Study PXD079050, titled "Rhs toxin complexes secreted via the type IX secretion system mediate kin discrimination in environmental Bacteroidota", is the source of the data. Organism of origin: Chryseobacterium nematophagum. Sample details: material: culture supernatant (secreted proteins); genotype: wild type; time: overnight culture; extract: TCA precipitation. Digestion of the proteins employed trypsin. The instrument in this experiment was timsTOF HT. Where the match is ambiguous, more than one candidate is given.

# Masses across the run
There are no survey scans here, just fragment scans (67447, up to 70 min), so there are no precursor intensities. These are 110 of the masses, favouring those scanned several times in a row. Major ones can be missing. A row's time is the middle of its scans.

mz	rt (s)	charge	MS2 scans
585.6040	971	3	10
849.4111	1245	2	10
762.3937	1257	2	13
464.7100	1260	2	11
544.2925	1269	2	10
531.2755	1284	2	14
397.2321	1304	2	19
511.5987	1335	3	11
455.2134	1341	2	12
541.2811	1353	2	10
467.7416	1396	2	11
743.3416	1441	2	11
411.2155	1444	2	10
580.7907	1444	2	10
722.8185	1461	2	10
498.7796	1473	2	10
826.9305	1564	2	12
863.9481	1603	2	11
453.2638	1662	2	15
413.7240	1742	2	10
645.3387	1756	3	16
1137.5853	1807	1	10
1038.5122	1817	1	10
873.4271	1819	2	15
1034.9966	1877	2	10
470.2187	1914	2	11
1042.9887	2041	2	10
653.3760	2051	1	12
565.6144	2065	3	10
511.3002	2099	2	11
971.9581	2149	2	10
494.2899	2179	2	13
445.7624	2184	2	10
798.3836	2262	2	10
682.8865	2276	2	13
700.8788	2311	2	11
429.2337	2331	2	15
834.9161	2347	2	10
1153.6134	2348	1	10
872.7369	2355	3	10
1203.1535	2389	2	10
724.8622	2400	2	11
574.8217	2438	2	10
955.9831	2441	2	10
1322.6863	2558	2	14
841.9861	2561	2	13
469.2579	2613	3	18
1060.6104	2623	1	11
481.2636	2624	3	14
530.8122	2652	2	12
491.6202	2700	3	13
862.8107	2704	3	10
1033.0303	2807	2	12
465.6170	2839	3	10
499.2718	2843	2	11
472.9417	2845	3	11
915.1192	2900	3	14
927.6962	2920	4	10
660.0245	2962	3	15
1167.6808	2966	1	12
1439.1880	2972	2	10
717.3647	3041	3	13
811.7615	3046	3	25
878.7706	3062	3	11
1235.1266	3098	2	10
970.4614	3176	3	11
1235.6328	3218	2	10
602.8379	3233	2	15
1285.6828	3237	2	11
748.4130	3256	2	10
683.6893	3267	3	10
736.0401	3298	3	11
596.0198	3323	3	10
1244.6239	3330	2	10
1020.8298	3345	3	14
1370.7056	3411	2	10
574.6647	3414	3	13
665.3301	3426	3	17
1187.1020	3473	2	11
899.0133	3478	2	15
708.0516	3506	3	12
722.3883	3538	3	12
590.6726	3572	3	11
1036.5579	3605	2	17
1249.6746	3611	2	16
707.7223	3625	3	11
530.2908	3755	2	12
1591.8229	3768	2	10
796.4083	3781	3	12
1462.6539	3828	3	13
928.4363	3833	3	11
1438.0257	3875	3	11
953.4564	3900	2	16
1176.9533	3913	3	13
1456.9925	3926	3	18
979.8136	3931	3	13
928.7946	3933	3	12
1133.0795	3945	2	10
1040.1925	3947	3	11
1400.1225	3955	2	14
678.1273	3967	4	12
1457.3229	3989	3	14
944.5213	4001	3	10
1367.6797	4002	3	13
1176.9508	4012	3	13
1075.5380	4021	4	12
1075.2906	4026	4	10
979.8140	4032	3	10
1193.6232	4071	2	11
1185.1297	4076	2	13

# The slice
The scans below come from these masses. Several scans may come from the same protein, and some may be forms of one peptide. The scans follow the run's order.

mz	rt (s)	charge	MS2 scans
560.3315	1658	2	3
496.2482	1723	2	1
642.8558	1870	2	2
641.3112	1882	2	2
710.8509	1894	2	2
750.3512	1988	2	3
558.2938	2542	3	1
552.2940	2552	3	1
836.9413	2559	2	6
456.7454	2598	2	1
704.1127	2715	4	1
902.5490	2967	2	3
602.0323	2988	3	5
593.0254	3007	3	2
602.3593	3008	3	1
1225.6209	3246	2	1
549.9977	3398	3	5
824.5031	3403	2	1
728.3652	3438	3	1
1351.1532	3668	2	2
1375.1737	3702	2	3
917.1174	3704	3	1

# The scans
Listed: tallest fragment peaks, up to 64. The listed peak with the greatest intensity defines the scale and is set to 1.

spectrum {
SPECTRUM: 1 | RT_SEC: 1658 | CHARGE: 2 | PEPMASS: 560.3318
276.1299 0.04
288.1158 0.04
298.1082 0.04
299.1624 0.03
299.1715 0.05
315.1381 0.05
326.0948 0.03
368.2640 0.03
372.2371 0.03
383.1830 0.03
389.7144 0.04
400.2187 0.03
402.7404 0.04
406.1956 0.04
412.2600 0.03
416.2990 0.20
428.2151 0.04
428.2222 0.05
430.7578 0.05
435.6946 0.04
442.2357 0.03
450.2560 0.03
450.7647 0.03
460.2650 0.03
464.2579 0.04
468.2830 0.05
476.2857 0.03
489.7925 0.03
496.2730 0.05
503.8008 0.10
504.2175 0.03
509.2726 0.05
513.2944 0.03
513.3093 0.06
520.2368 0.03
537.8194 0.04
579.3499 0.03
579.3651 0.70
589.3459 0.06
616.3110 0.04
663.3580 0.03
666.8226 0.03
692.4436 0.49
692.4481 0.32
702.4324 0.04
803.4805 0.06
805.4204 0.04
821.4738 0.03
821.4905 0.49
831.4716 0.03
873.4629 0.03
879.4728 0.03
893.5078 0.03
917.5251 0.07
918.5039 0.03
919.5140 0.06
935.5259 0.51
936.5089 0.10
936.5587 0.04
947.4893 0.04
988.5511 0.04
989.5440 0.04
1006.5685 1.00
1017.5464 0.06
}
Explained peaks: 416.2990 -> y3; 579.3651 -> y4; 692.4436 -> y5; 821.4905 -> y6; 935.5259 -> y7; 1006.5685 -> y8; 299.1715 -> b3; 428.2151 -> b4; 803.4805 -> y6-18; 917.5251 -> y7-18; 918.5039 -> y7-17; 988.5511 -> y8-18; 989.5440 -> y8-17; 400.2187 -> a4; 406.1956 -> ELY internal; 520.2368 -> NELY internal
Peptide: IANELYLKR - almost certain
Source protein: Lysine--tRNA ligase (lysS, A0A3M7L707)

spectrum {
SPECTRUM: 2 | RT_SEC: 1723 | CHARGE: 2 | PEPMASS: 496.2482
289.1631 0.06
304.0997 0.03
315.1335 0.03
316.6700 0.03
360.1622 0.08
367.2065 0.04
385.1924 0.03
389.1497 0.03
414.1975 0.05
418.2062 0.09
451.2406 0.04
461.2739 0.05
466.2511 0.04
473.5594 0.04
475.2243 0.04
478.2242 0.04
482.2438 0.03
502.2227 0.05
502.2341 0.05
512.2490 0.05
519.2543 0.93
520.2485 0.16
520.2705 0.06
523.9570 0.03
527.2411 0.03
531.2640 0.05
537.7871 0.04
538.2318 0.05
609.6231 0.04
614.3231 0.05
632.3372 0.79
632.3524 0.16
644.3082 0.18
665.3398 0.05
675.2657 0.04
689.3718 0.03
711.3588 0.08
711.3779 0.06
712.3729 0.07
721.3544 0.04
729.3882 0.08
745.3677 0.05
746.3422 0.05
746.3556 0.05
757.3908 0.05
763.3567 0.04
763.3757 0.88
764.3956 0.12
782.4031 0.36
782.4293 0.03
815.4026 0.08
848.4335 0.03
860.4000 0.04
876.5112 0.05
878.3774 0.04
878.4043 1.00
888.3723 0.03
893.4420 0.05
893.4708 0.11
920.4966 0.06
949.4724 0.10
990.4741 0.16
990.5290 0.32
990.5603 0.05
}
Explained peaks: 289.1631 -> y2; 418.2062 -> y3; 519.2543 -> y4; 632.3372 -> y5; 316.6700 -> y5^2+; 763.3757 -> y6; 878.4043 -> y7; 360.1622 -> b3; 502.2227 -> y4-17; 614.3231 -> y5-18; 745.3677 -> y6-18; 746.3556 -> y6-17; 860.4000 -> y7-18; 475.2243 -> MITE internal
Peptide: LDMITENR - almost certain
Source protein: Uncharacterized protein (D1632_03385, A0A3M7LFZ5)

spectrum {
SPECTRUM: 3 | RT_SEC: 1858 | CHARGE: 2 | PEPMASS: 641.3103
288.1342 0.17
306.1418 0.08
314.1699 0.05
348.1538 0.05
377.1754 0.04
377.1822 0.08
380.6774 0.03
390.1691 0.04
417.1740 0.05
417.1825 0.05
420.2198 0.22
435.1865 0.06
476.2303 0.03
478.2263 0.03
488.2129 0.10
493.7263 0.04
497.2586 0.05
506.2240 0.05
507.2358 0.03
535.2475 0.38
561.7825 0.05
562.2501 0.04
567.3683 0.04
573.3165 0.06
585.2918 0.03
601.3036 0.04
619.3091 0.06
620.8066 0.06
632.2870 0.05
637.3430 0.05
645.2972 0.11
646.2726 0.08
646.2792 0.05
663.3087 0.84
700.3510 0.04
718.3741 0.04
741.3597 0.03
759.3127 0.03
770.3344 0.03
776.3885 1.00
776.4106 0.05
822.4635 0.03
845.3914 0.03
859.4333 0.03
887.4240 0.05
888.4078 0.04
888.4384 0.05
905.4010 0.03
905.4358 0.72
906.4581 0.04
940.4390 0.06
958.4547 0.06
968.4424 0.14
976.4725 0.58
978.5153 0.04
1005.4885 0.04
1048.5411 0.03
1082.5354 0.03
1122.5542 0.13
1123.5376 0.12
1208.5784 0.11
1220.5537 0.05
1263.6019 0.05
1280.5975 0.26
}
Explained peaks: 420.2198 -> y4; 535.2475 -> y5; 663.3087 -> y6; 776.3885 -> y7; 905.4358 -> y8; 976.4725 -> y9; 1123.5376 -> y10; 306.1418 -> b3; 377.1822 -> b4; 506.2240 -> b5; 619.3091 -> b6; 645.2972 -> y6-18; 646.2792 -> y6-17; 887.4240 -> y8-18; 888.4078 -> y8-17; 958.4547 -> y9-18; 288.1342 -> b3-18; 488.2129 -> b5-18; 601.3036 -> b6-18; 478.2263 -> a5; 314.1699 -> AEL internal; 348.1538 -> FAE internal; 435.1865 -> SFAE internal
Peptide: ASFAELQDSTGR - almost certain
Source protein: Lysine--tRNA ligase (lysS, A0A3M7L707)

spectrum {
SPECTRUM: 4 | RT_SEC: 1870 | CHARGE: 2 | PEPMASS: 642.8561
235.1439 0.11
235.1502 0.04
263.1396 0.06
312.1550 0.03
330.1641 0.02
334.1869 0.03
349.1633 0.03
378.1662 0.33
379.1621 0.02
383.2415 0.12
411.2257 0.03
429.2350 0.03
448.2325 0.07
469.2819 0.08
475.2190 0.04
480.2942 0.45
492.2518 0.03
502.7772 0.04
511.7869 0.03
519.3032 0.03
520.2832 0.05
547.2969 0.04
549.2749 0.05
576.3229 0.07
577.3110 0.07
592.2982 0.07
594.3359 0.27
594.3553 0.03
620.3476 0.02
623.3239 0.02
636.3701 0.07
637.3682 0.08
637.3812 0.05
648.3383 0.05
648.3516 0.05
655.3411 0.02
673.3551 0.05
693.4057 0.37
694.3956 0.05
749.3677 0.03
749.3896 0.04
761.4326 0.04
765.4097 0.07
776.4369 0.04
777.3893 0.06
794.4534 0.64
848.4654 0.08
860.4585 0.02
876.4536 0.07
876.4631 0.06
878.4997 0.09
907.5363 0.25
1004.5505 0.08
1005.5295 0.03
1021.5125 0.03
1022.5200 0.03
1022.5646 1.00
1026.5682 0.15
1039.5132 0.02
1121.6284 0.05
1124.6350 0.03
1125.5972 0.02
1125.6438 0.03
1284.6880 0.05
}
Explained peaks: 383.2415 -> y3; 480.2942 -> y4; 594.3359 -> y5; 693.4057 -> y6; 794.4534 -> y7; 907.5363 -> y8; 1022.5646 -> y9; 511.7869 -> y9^2+; 1121.6284 -> y10; 263.1396 -> b2; 378.1662 -> b3; 592.2982 -> b5; 1039.5132 -> b9; 577.3110 -> y5-17; 776.4369 -> y7-18; 1004.5505 -> y9-18; 1005.5295 -> y9-17; 502.7772 -> y9-18^2+; 673.3551 -> b6-18; 1021.5125 -> b9-18; 235.1439 -> a2; 312.1550 -> DLT-18 internal; 330.1641 -> DLT internal; 334.1869 -> PHV internal; 349.1633 -> NPH internal; 429.2350 -> VDLT internal; 448.2325 -> VNPH internal; 1022.5200 -> b9-18 isotope
Peptide: YVDLTVNPHVK - almost certain
Source protein: Lysine--tRNA ligase (lysS, A0A3M7L707)

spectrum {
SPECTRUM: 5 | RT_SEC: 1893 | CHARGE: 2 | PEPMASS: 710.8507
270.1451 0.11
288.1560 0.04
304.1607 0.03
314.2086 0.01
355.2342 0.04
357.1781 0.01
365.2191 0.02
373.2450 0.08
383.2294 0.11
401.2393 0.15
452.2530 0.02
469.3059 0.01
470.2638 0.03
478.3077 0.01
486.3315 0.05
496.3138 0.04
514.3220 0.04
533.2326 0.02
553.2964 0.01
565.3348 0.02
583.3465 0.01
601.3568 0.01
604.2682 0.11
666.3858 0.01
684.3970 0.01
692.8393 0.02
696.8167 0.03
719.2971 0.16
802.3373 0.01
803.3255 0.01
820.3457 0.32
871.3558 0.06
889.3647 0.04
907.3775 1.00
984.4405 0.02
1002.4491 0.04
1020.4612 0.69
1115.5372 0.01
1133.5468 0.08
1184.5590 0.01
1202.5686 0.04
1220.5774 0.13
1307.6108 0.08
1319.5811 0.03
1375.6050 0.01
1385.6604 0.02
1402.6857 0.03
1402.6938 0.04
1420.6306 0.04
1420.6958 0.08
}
Explained peaks: 304.1607 -> y2; 533.2326 -> y4; 604.2682 -> y5; 719.2971 -> y6; 820.3457 -> y7; 907.3775 -> y8; 1020.4612 -> y9; 1133.5468 -> y10; 1220.5774 -> y11; 1307.6108 -> y12; 288.1560 -> b3; 401.2393 -> b4; 514.3220 -> b5; 601.3568 -> b6; 802.3373 -> y7-18; 803.3255 -> y7-17; 889.3647 -> y8-18; 1002.4491 -> y9-18; 1115.5372 -> y10-18; 1202.5686 -> y11-18; 270.1451 -> b3-18; 383.2294 -> b4-18; 496.3138 -> b5-18; 583.3465 -> b6-18; 684.3970 -> b7-18; 373.2450 -> a4; 486.3315 -> a5; 1420.6958 -> precursor; 314.2086 -> SIL internal
Peptide: ISSILSTDANDER - almost certain
Source protein: Uncharacterized protein (D1632_03385, A0A3M7LFZ5)

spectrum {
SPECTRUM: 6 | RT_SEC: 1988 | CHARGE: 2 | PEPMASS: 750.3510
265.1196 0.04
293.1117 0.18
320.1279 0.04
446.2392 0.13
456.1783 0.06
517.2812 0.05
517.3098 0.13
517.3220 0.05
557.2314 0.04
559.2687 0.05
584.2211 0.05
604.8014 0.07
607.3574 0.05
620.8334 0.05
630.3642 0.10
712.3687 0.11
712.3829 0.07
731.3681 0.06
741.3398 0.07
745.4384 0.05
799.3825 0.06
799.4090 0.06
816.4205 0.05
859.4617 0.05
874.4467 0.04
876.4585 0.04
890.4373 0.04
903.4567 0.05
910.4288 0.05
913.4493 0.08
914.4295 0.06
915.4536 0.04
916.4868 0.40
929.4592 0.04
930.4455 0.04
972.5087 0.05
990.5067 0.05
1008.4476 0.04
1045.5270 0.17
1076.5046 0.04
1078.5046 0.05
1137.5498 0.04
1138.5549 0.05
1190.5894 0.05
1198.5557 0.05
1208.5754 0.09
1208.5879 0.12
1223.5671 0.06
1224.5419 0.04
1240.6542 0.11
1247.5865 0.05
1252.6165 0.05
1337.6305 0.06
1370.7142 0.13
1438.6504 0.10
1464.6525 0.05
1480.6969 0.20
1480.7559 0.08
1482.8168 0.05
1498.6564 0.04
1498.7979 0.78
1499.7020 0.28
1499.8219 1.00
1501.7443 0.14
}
Explained peaks: 517.3098 -> y5; 859.4617 -> y8; 916.4868 -> y9; 1045.5270 -> y10; 1208.5879 -> y11; 604.8014 -> y11^2+; 1190.5894 -> y11-18
Peptide: YQYEGDNISGVVR - highly likely
Source protein: Uncharacterized protein (D1632_03385, A0A3M7LFZ5)

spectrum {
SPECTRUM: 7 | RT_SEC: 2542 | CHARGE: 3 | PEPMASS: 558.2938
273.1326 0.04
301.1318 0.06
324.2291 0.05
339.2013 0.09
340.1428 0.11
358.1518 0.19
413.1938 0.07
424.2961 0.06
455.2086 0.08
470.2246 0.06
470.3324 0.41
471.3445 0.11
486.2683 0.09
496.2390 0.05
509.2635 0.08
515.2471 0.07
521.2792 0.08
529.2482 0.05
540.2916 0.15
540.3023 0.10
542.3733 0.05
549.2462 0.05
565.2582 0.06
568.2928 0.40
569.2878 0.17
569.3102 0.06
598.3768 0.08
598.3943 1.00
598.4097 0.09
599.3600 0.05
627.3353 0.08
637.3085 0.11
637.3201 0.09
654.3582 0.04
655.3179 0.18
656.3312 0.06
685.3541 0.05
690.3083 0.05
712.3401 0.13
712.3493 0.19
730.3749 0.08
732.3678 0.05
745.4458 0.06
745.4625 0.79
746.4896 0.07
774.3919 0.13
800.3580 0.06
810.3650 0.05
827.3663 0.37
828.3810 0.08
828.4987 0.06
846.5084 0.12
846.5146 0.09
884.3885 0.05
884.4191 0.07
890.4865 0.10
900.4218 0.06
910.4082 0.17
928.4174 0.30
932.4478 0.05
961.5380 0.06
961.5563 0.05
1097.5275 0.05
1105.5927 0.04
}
Explained peaks: 470.3324 -> y4; 598.3943 -> y6; 745.4625 -> y7; 846.5084 -> y8; 961.5380 -> y9; 1105.5927 -> y11; 301.1318 -> b2; 358.1518 -> b3; 455.2086 -> b4; 568.2928 -> b5; 655.3179 -> b6; 712.3401 -> b7; 827.3663 -> b8; 928.4174 -> b9; 828.4987 -> y8-18; 340.1428 -> b3-18; 637.3085 -> b6-18; 910.4082 -> b9-18; 529.2482 -> b10-18^2+; 273.1326 -> a2; 540.2916 -> a5; 900.4218 -> a9; 324.2291 -> PII internal; 339.2013 -> GAPI internal; 470.2246 -> PLSGD internal
Peptide: HYGPLSGDTFGAPIIK - almost certain
Source protein: Uncharacterized protein (D1632_03385, A0A3M7LFZ5)

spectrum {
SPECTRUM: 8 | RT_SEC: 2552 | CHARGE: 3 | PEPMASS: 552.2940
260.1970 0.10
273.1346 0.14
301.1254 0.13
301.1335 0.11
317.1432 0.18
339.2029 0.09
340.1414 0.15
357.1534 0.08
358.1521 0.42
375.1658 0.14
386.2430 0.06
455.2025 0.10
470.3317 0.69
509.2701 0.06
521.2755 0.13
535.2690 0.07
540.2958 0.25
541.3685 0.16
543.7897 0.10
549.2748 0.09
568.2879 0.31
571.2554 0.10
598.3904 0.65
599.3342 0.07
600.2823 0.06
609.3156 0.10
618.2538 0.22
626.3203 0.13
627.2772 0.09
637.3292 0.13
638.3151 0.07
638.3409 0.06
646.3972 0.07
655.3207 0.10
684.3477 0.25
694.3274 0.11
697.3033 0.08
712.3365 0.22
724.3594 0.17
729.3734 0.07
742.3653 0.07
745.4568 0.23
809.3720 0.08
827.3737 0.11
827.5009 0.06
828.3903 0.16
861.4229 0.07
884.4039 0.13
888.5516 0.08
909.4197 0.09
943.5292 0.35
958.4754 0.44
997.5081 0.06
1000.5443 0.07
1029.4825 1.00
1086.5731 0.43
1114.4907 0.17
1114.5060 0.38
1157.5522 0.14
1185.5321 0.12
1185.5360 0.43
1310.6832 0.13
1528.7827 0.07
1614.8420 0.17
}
Against scan 7, the neutral mass is about 18.00 Da lighter. The peaks in common include that scan's b4, b5, b6, b7, b8, y4, y6 and y7. Shifted by that mass: scan 7's y9 to 943.5292.
Explained peaks: 260.1970 -> y2; 470.3317 -> y4; 541.3685 -> y5; 598.3904 -> y6; 745.4568 -> y7; 943.5292 -> y9; 1000.5443 -> y10; 301.1335 -> b2; 358.1521 -> b3; 455.2025 -> b4; 568.2879 -> b5; 655.3207 -> b6; 712.3365 -> b7; 827.3737 -> b8; 1114.4907 -> b11; 1185.5321 -> b12; 340.1414 -> b3-18; 694.3274 -> b7-18; 809.3720 -> b8-18; 273.1346 -> a2; 540.2958 -> a5; 684.3477 -> a7; 339.2029 -> GAPI internal
Peptide: HYGPLSGDT(-18.01)FGAPIIK - highly likely
Source protein: Uncharacterized protein (D1632_03385, A0A3M7LFZ5)

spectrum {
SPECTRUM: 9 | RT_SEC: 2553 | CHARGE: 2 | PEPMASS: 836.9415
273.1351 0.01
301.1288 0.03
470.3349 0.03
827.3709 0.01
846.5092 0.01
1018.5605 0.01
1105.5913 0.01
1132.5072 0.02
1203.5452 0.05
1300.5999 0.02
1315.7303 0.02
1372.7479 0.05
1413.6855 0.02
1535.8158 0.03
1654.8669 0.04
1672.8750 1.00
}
The same neutral mass as scan 7, in a different charge state and at about the same time. Recurring here: that scan's b2, b8, y4, y8 and y11.
Explained peaks: 470.3349 -> y4; 846.5092 -> y8; 1018.5605 -> y10; 1105.5913 -> y11; 1315.7303 -> y13; 1372.7479 -> y14; 1535.8158 -> y15; 301.1288 -> b2; 827.3709 -> b8; 1132.5072 -> b11; 1203.5452 -> b12; 1300.5999 -> b13; 1413.6855 -> b14; 273.1351 -> a2; 1672.8750 -> precursor
Peptide: HYGPLSGDTFGAPIIK - almost certain
Source protein: Uncharacterized protein (D1632_03385, A0A3M7LFZ5)

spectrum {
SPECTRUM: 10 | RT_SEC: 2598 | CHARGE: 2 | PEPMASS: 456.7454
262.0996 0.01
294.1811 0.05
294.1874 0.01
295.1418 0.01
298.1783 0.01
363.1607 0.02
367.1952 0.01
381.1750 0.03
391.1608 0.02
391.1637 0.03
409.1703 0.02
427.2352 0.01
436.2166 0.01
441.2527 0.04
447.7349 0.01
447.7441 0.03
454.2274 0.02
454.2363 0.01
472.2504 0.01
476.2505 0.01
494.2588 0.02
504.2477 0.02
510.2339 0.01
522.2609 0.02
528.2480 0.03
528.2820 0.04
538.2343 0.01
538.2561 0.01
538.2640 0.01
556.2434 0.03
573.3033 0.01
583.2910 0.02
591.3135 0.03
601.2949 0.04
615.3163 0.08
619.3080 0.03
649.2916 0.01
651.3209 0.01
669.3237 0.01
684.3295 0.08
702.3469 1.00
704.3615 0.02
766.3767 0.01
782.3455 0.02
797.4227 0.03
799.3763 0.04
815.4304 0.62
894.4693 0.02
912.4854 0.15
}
Explained peaks: nothing assigned
Peptide: no peptide assigned

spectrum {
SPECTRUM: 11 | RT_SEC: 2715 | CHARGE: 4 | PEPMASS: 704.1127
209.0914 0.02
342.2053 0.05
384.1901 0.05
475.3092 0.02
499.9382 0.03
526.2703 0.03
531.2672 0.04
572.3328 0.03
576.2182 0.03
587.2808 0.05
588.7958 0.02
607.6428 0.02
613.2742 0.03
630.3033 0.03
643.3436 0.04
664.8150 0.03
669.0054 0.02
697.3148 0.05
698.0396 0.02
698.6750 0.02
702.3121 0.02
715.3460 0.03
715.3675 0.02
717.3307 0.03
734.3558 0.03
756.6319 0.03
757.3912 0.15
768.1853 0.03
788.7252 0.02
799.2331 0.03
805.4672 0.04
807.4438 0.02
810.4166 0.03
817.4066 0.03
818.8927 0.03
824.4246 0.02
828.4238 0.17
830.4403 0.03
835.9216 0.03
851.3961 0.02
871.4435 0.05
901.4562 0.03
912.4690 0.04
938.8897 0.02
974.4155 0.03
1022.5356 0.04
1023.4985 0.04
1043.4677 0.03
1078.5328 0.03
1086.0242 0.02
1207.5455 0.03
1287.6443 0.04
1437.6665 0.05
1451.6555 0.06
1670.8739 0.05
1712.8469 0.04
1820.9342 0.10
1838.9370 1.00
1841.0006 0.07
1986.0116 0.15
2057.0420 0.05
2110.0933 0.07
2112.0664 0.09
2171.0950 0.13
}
Explained peaks: 1022.5356 -> y9; 1670.8739 -> y14; 835.9216 -> y14^2+; 871.4435 -> y15^2+; 1838.9370 -> y16; 1986.0116 -> y17; 2057.0420 -> y18; 2171.0950 -> y19; 342.2053 -> b3; 643.3436 -> b6; 757.3912 -> b7; 828.4238 -> b8; 1820.9342 -> y16-18; 810.4166 -> b8-18
Peptide: LVEMGINAFPADEYKITDTTESIKK - highly likely
Source protein: Lysine--tRNA ligase (lysS, A0A3M7L707)

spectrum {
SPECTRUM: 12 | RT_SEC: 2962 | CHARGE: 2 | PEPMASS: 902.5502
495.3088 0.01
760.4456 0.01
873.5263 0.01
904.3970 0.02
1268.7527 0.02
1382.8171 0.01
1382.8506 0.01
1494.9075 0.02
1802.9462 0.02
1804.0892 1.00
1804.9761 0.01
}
Explained peaks: 495.3088 -> b5; 760.4456 -> b8; 873.5263 -> b9; 1268.7527 -> b13; 1494.9075 -> b15; 1804.0892 -> precursor
Peptide: RGAPIPPAILGPQLLYK - highly likely
Source protein: Uncharacterized protein (D1632_03385, A0A3M7LFZ5)

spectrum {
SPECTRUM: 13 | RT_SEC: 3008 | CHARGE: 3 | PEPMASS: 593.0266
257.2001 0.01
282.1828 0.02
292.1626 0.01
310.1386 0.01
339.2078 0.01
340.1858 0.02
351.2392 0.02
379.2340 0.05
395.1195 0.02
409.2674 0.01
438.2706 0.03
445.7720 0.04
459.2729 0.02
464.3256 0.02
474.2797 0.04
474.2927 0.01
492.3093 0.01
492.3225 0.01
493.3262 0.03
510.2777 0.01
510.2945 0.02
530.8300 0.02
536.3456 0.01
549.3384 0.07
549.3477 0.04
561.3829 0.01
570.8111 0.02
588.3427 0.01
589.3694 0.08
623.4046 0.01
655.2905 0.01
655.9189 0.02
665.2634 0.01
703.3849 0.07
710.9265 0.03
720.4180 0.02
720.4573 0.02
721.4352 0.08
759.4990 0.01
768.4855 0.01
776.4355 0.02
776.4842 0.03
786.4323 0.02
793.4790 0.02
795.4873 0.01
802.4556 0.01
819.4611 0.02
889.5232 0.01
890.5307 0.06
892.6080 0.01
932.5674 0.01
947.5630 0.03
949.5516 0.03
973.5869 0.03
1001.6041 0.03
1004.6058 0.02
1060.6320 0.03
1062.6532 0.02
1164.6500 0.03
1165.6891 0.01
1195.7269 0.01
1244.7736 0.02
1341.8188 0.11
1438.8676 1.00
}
Explained peaks: 438.2706 -> y3; 793.4790 -> y6; 890.5307 -> y7; 445.7720 -> y7^2+; 947.5630 -> y8; 474.2797 -> y8^2+; 1060.6320 -> y9; 530.8300 -> y9^2+; 1244.7736 -> y11; 1341.8188 -> y12; 1438.8676 -> y13; 776.4842 -> y14^2+; 339.2078 -> b4; 257.2001 -> y2-18; 282.1828 -> API internal; 340.1858 -> PQ(+0.98)L internal; 379.2340 -> APIP internal; 492.3225 -> PPAIL internal; 549.3384 -> PPAILG internal; 589.3694 -> PIPPAI internal
Peptide: GAPIPPAILGPQ(+0.98)LLYKK - highly likely
Source protein: Uncharacterized protein (D1632_03385, A0A3M7LFZ5)

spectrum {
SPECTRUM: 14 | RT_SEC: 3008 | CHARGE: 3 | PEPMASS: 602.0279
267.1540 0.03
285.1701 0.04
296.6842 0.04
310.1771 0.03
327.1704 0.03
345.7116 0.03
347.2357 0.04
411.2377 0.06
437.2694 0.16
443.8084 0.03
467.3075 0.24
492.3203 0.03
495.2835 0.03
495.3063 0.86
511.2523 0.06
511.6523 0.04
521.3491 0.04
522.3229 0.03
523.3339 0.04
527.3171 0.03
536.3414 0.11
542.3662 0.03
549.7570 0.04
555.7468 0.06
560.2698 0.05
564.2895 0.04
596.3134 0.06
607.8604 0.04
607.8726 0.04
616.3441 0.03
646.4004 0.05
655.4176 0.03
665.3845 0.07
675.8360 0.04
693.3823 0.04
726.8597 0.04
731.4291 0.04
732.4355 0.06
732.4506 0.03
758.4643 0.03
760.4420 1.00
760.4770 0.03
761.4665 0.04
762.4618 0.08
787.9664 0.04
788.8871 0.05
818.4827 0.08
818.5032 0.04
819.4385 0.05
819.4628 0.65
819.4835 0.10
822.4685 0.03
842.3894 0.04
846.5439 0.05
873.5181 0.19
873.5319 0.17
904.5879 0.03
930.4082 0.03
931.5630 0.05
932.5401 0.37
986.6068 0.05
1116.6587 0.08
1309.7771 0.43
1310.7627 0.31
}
Same neutral mass as scan 12, in a different charge state. Shared peaks include scan 12's b5, b8 and b9.
Explained peaks: 310.1771 -> y2; 536.3414 -> y4; 761.4665 -> y6; 818.4827 -> y7; 931.5630 -> y8; 1309.7771 -> y12; 760.4770 -> y14^2+; 285.1701 -> b3; 495.3063 -> b5; 296.6842 -> b6^2+; 760.4420 -> b8; 873.5319 -> b9; 437.2694 -> b9^2+; 986.6068 -> b10; 522.3229 -> b11^2+; 267.1540 -> b3-18; 467.3075 -> a5; 732.4506 -> a8; 492.3203 -> PPAIL internal
Peptide: RGAPIPPAILGPQLLYK - highly likely
Source protein: Uncharacterized protein (D1632_03385, A0A3M7LFZ5)

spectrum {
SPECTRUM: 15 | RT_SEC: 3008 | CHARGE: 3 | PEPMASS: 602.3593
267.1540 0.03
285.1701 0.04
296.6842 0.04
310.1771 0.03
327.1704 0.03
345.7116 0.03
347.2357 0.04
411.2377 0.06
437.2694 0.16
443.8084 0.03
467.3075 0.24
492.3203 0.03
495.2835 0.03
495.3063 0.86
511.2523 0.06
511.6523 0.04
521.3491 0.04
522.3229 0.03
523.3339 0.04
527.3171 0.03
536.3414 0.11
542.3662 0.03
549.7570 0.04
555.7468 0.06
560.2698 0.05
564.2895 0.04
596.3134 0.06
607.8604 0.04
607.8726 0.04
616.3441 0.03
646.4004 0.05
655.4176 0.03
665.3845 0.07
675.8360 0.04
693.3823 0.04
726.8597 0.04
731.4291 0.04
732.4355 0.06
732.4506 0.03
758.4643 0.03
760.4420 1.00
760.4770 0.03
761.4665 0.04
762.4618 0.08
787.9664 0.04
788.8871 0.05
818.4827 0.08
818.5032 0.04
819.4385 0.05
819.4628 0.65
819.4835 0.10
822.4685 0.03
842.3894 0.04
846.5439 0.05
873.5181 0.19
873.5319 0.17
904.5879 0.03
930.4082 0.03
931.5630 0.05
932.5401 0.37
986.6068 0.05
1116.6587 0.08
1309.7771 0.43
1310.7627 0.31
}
Relative to scan 12, this peptide measures about 0.97 Da heavier. The peaks in common include scan 12's b5, b8 and b9.
Explained peaks: 310.1771 -> y2; 536.3414 -> y4; 665.3845 -> y5; 819.4628 -> y7; 932.5401 -> y8; 1116.6587 -> y10; 1310.7627 -> y12; 285.1701 -> b3; 495.3063 -> b5; 296.6842 -> b6^2+; 760.4420 -> b8; 873.5319 -> b9; 437.2694 -> b9^2+; 986.6068 -> b10; 522.3229 -> b11^2+; 787.9664 -> y15-17^2+; 267.1540 -> b3-18; 467.3075 -> a5; 732.4506 -> a8; 492.3203 -> PPAIL internal
Peptide: RGAPIPPAILGPQ(+0.98)LLYK - almost certain
Source protein: Uncharacterized protein (D1632_03385, A0A3M7LFZ5)

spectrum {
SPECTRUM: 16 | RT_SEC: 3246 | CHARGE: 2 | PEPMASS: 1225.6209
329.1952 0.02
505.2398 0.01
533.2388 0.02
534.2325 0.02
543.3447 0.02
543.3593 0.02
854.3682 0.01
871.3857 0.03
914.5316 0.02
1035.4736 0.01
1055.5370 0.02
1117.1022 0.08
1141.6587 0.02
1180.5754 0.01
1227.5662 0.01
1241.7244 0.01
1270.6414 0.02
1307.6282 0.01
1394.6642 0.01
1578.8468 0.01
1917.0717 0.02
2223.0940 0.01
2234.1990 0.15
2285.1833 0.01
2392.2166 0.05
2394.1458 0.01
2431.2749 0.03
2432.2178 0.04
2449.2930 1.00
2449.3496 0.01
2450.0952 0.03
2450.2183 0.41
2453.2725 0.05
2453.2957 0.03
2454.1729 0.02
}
Explained peaks: 329.1952 -> y3; 1270.6414 -> y12; 2223.0940 -> y21; 871.3857 -> b8; 1180.5754 -> b11; 1394.6642 -> b13; 854.3682 -> b8-17; 2450.2183 -> precursor
Peptide: NLLDEDGNPLVDVNDNTGLIGPR - about even
Source protein: Uncharacterized protein (D1632_03385, A0A3M7LFZ5), if the peptide is right
Looks chimeric with: TNPGYPIEYTAVNIGSNLPVTVK [z=2] - 533.2388 -> b5; 914.5316 -> y9; 1035.4736 -> b9; 1141.6587 -> y11

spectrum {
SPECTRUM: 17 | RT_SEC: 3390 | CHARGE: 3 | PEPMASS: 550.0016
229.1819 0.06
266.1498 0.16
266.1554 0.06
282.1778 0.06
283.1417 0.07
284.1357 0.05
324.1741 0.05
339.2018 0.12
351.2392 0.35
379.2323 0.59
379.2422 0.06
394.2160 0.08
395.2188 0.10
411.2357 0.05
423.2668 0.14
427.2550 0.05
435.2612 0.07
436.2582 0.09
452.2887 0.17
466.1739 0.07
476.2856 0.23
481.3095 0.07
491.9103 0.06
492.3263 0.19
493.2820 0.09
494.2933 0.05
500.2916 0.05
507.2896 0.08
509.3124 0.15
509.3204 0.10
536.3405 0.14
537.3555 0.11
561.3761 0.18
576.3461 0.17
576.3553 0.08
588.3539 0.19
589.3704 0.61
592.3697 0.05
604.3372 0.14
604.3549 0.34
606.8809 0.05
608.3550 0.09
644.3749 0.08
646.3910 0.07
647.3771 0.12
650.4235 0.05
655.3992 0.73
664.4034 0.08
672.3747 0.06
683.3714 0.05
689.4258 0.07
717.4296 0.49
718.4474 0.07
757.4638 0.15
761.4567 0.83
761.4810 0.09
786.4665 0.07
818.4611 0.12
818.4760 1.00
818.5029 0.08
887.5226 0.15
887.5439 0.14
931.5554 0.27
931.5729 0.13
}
Compared with scan 14, this peptide measures about 156.08 Da lighter. Shared peaks include scan 14's y4, y6, y7 and y8.
Explained peaks: 423.2668 -> y3; 536.3405 -> y4; 664.4034 -> y5; 761.4567 -> y6; 818.4760 -> y7; 931.5554 -> y8; 606.8809 -> y11^2+; 655.3992 -> y12^2+; 339.2018 -> b4; 436.2582 -> b5; 604.3372 -> b7; 717.4296 -> b8; 887.5439 -> b10; 647.3771 -> y5-17; 576.3553 -> a7; 266.1498 -> PPA internal; 283.1417 -> GPQ internal; 379.2323 -> APIP internal; 452.2887 -> PQLL internal; 476.2856 -> PIPPA internal; 589.3704 -> PIPPAI internal
Peptide: GAPIPPAILGPQLLYK - almost certain
Source protein: Uncharacterized protein (D1632_03385, A0A3M7LFZ5)

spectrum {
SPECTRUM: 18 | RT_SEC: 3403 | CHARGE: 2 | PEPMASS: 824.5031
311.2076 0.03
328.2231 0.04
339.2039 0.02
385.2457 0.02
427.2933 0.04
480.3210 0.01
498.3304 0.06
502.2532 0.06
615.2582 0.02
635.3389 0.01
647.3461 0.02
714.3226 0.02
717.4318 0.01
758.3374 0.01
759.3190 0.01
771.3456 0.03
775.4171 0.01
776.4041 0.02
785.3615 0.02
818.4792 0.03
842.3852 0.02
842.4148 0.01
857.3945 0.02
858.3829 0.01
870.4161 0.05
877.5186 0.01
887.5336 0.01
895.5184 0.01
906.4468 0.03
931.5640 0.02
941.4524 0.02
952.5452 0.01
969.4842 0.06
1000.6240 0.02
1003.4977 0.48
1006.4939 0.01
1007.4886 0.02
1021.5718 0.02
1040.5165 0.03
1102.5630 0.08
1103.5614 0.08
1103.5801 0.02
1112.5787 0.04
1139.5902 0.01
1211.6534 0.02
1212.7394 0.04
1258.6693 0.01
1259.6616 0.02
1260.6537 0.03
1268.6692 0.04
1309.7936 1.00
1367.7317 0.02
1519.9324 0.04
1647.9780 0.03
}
Same neutral mass as scan 17, at another charge and at about the same time. The peaks in common include that scan's b4, b8, b10, y7 and y8.
Explained peaks: 818.4792 -> y7; 931.5640 -> y8; 1212.7394 -> y11; 1309.7936 -> y12; 1519.9324 -> y14; 339.2039 -> b4; 717.4318 -> b8; 887.5336 -> b10; 311.2076 -> a4; 1647.9780 -> precursor
Peptide: GAPIPPAILGPQLLYK - highly likely
Source protein: Uncharacterized protein (D1632_03385, A0A3M7LFZ5)
Looks chimeric with: TLIVAPQTAGC(+57.02)VGVVPMQC(+57.02)LQVK [z=3] - 328.2231 -> b3; 427.2933 -> b4; 498.3304 -> b5; 775.4171 -> y6; 952.5452 -> b10; 1112.5787 -> b11; 1211.6534 -> b12; 1258.6693 -> y11; 1268.6692 -> b13; 1367.7317 -> b14

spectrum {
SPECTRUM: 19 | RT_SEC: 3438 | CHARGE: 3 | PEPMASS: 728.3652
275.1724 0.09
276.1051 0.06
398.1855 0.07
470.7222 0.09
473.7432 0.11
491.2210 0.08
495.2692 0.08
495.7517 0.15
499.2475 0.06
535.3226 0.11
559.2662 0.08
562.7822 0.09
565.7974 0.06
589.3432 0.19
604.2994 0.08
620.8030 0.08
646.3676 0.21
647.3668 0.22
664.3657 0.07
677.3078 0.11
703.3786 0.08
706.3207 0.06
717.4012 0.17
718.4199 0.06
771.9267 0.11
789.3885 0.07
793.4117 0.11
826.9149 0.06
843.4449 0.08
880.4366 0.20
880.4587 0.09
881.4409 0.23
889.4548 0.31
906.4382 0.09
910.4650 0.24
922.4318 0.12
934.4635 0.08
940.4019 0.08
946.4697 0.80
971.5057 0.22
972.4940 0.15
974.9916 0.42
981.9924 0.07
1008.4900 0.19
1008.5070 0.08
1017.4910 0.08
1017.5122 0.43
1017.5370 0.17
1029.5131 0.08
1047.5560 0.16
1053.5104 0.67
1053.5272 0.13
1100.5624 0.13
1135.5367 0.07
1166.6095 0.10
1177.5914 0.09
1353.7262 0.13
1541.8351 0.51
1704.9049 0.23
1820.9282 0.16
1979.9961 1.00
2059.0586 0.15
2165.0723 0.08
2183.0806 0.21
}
Explained peaks: 275.1724 -> y3; 1541.8351 -> y14; 1704.9049 -> y15; 910.4650 -> y16^2+; 974.9916 -> y17^2+; 940.4019 -> b8; 677.3078 -> b11^2+; 1353.7262 -> y12-18; 2183.0806 -> precursor
Peptide: SFEDYGIQYLHLVDLDGAK - highly likely
Source protein: 1-(5-phosphoribosyl)-5-[(5-phosphoribosylamino)methylideneamino] imidazole-4-carboxamide isomerase (hisA, A0A3M7TFL9)

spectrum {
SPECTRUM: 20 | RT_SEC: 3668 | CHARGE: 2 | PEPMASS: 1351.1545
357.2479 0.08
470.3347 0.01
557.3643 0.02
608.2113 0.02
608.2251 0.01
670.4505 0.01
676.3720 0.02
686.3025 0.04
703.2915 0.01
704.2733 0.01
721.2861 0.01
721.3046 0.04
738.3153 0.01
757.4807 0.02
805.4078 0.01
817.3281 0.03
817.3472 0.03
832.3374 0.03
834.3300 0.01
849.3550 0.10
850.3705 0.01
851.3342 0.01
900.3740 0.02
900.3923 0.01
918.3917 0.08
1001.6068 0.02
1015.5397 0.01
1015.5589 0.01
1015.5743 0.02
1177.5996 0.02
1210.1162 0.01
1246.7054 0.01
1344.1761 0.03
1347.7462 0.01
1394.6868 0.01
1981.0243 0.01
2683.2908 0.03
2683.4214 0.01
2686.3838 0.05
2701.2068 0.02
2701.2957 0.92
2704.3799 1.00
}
Explained peaks: 676.3720 -> y6; 805.4078 -> y7; 1015.5397 -> y9; 1394.6868 -> y12; 1981.0243 -> y17; 608.2113 -> b5; 721.3046 -> b6; 849.3550 -> b7; 703.2915 -> b6-18; 704.2733 -> b6-17; 832.3374 -> b7-17; 2701.2957 -> precursor
Peptide: C(+57.02)EGNFIQPTFITDYPIEMSPLTK - highly likely
Source protein: Lysine--tRNA ligase (lysS, A0A3M7L707)

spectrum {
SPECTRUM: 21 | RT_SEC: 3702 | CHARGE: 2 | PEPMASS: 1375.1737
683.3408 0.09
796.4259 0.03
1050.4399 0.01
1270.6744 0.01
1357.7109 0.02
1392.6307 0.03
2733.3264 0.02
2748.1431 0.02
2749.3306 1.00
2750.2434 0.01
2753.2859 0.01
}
Explained peaks: 683.3408 -> y5; 796.4259 -> y6; 1270.6744 -> y10; 1357.7109 -> y11; 1050.4399 -> b9; 1392.6307 -> b12; 2749.3306 -> precursor
Peptide: LGYSYTSYDTQISPYTLLPFEYK - about even
Source protein: Uncharacterized protein (D1632_03385, A0A3M7LFZ5), if the peptide is right

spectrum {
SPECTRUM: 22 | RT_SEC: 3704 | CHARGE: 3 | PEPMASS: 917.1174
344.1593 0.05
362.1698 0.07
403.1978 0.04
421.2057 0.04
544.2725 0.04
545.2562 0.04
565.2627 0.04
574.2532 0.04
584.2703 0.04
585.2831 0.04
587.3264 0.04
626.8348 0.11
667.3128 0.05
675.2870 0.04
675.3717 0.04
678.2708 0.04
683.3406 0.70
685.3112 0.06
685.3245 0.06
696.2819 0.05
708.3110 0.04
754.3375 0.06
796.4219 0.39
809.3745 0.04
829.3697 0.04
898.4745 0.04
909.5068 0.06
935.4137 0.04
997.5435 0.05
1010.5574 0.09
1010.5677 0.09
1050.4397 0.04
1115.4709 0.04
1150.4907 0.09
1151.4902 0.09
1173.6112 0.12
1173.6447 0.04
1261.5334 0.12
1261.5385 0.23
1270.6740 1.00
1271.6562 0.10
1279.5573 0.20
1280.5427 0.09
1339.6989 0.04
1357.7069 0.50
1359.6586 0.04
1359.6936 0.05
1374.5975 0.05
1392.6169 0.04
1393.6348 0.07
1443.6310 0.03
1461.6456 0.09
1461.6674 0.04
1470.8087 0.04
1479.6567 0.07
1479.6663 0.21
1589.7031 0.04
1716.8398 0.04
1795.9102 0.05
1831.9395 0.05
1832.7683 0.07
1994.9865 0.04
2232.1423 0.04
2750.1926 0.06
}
Explained peaks: 683.3406 -> y5; 796.4219 -> y6; 909.5068 -> y7; 1010.5574 -> y8; 1173.6112 -> y9; 1270.6740 -> y10; 1357.7069 -> y11; 1470.8087 -> y12; 421.2057 -> b4; 584.2703 -> b5; 685.3245 -> b6; 935.4137 -> b8; 1050.4397 -> b9; 1151.4902 -> b10; 1279.5573 -> b11; 1392.6169 -> b12; 1479.6663 -> b13; 626.8348 -> y10-18^2+; 1339.6989 -> y11-18; 403.1978 -> b4-18; 667.3128 -> b6-18; 754.3375 -> b7-18; 1261.5385 -> b11-18; 1461.6456 -> b13-18; 344.1593 -> PYT-18 internal; 362.1698 -> PYT internal
Peptide: LGYSYTSYDTQISPYTLLPFEYK - almost certain
Source protein: Uncharacterized protein (D1632_03385, A0A3M7LFZ5)

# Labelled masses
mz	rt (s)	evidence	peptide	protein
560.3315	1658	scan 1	IANELYLKR	lysS
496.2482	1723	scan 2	LDMITENR	Uncharacterized protein (A0A3M7LFZ5)
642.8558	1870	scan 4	YVDLTVNPHVK	lysS
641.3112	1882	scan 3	ASFAELQDSTGR	lysS
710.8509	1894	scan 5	ISSILSTDANDER	Uncharacterized protein (A0A3M7LFZ5)
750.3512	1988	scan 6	YQYEGDNISGVVR	Uncharacterized protein (A0A3M7LFZ5)
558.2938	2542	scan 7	HYGPLSGDTFGAPIIK	Uncharacterized protein (A0A3M7LFZ5)
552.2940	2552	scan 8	HYGPLSGDT(-18.01)FGAPIIK	Uncharacterized protein (A0A3M7LFZ5)
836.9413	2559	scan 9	HYGPLSGDTFGAPIIK	Uncharacterized protein (A0A3M7LFZ5)
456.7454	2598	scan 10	unknown	-
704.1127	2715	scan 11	LVEMGINAFPADEYKITDTTESIKK	lysS
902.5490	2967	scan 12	RGAPIPPAILGPQLLYK	Uncharacterized protein (A0A3M7LFZ5)
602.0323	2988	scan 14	RGAPIPPAILGPQLLYK	Uncharacterized protein (A0A3M7LFZ5)
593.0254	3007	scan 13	GAPIPPAILGPQ(+0.98)LLYKK	Uncharacterized protein (A0A3M7LFZ5)
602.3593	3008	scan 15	RGAPIPPAILGPQ(+0.98)LLYK	Uncharacterized protein (A0A3M7LFZ5)
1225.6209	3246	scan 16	NLLDEDGNPLVDVNDNTGLIGPR (uncertain)	Uncharacterized protein (A0A3M7LFZ5), if the peptide is right
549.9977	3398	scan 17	GAPIPPAILGPQLLYK	Uncharacterized protein (A0A3M7LFZ5)
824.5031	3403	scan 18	GAPIPPAILGPQLLYK	Uncharacterized protein (A0A3M7LFZ5)
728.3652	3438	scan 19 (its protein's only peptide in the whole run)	SFEDYGIQYLHLVDLDGAK	hisA (rests on one peptide)
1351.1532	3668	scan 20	C(+57.02)EGNFIQPTFITDYPIEMSPLTK	lysS
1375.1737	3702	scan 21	LGYSYTSYDTQISPYTLLPFEYK (uncertain)	Uncharacterized protein (A0A3M7LFZ5), if the peptide is right
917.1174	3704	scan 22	LGYSYTSYDTQISPYTLLPFEYK	Uncharacterized protein (A0A3M7LFZ5)

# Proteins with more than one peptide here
- Scans 1, 3, 4, 11 and 20: 5 peptides of Lysine--tRNA ligase (lysS, A0A3M7L707). These scans cover residues 17-41, 64-75, 165-175, 232-240 and 372-394 of its 566 residues.
- Scans 2, 5, 6, 7, 8, 9, 12, 13, 14, 15, 17, 18 and 22: 8 peptides of Uncharacterized protein (D1632_03385, A0A3M7LFZ5). These scans cover residues 122-129, 134-151 and 193-257 of its 309 residues. Scans 16 and 21 may belong here too.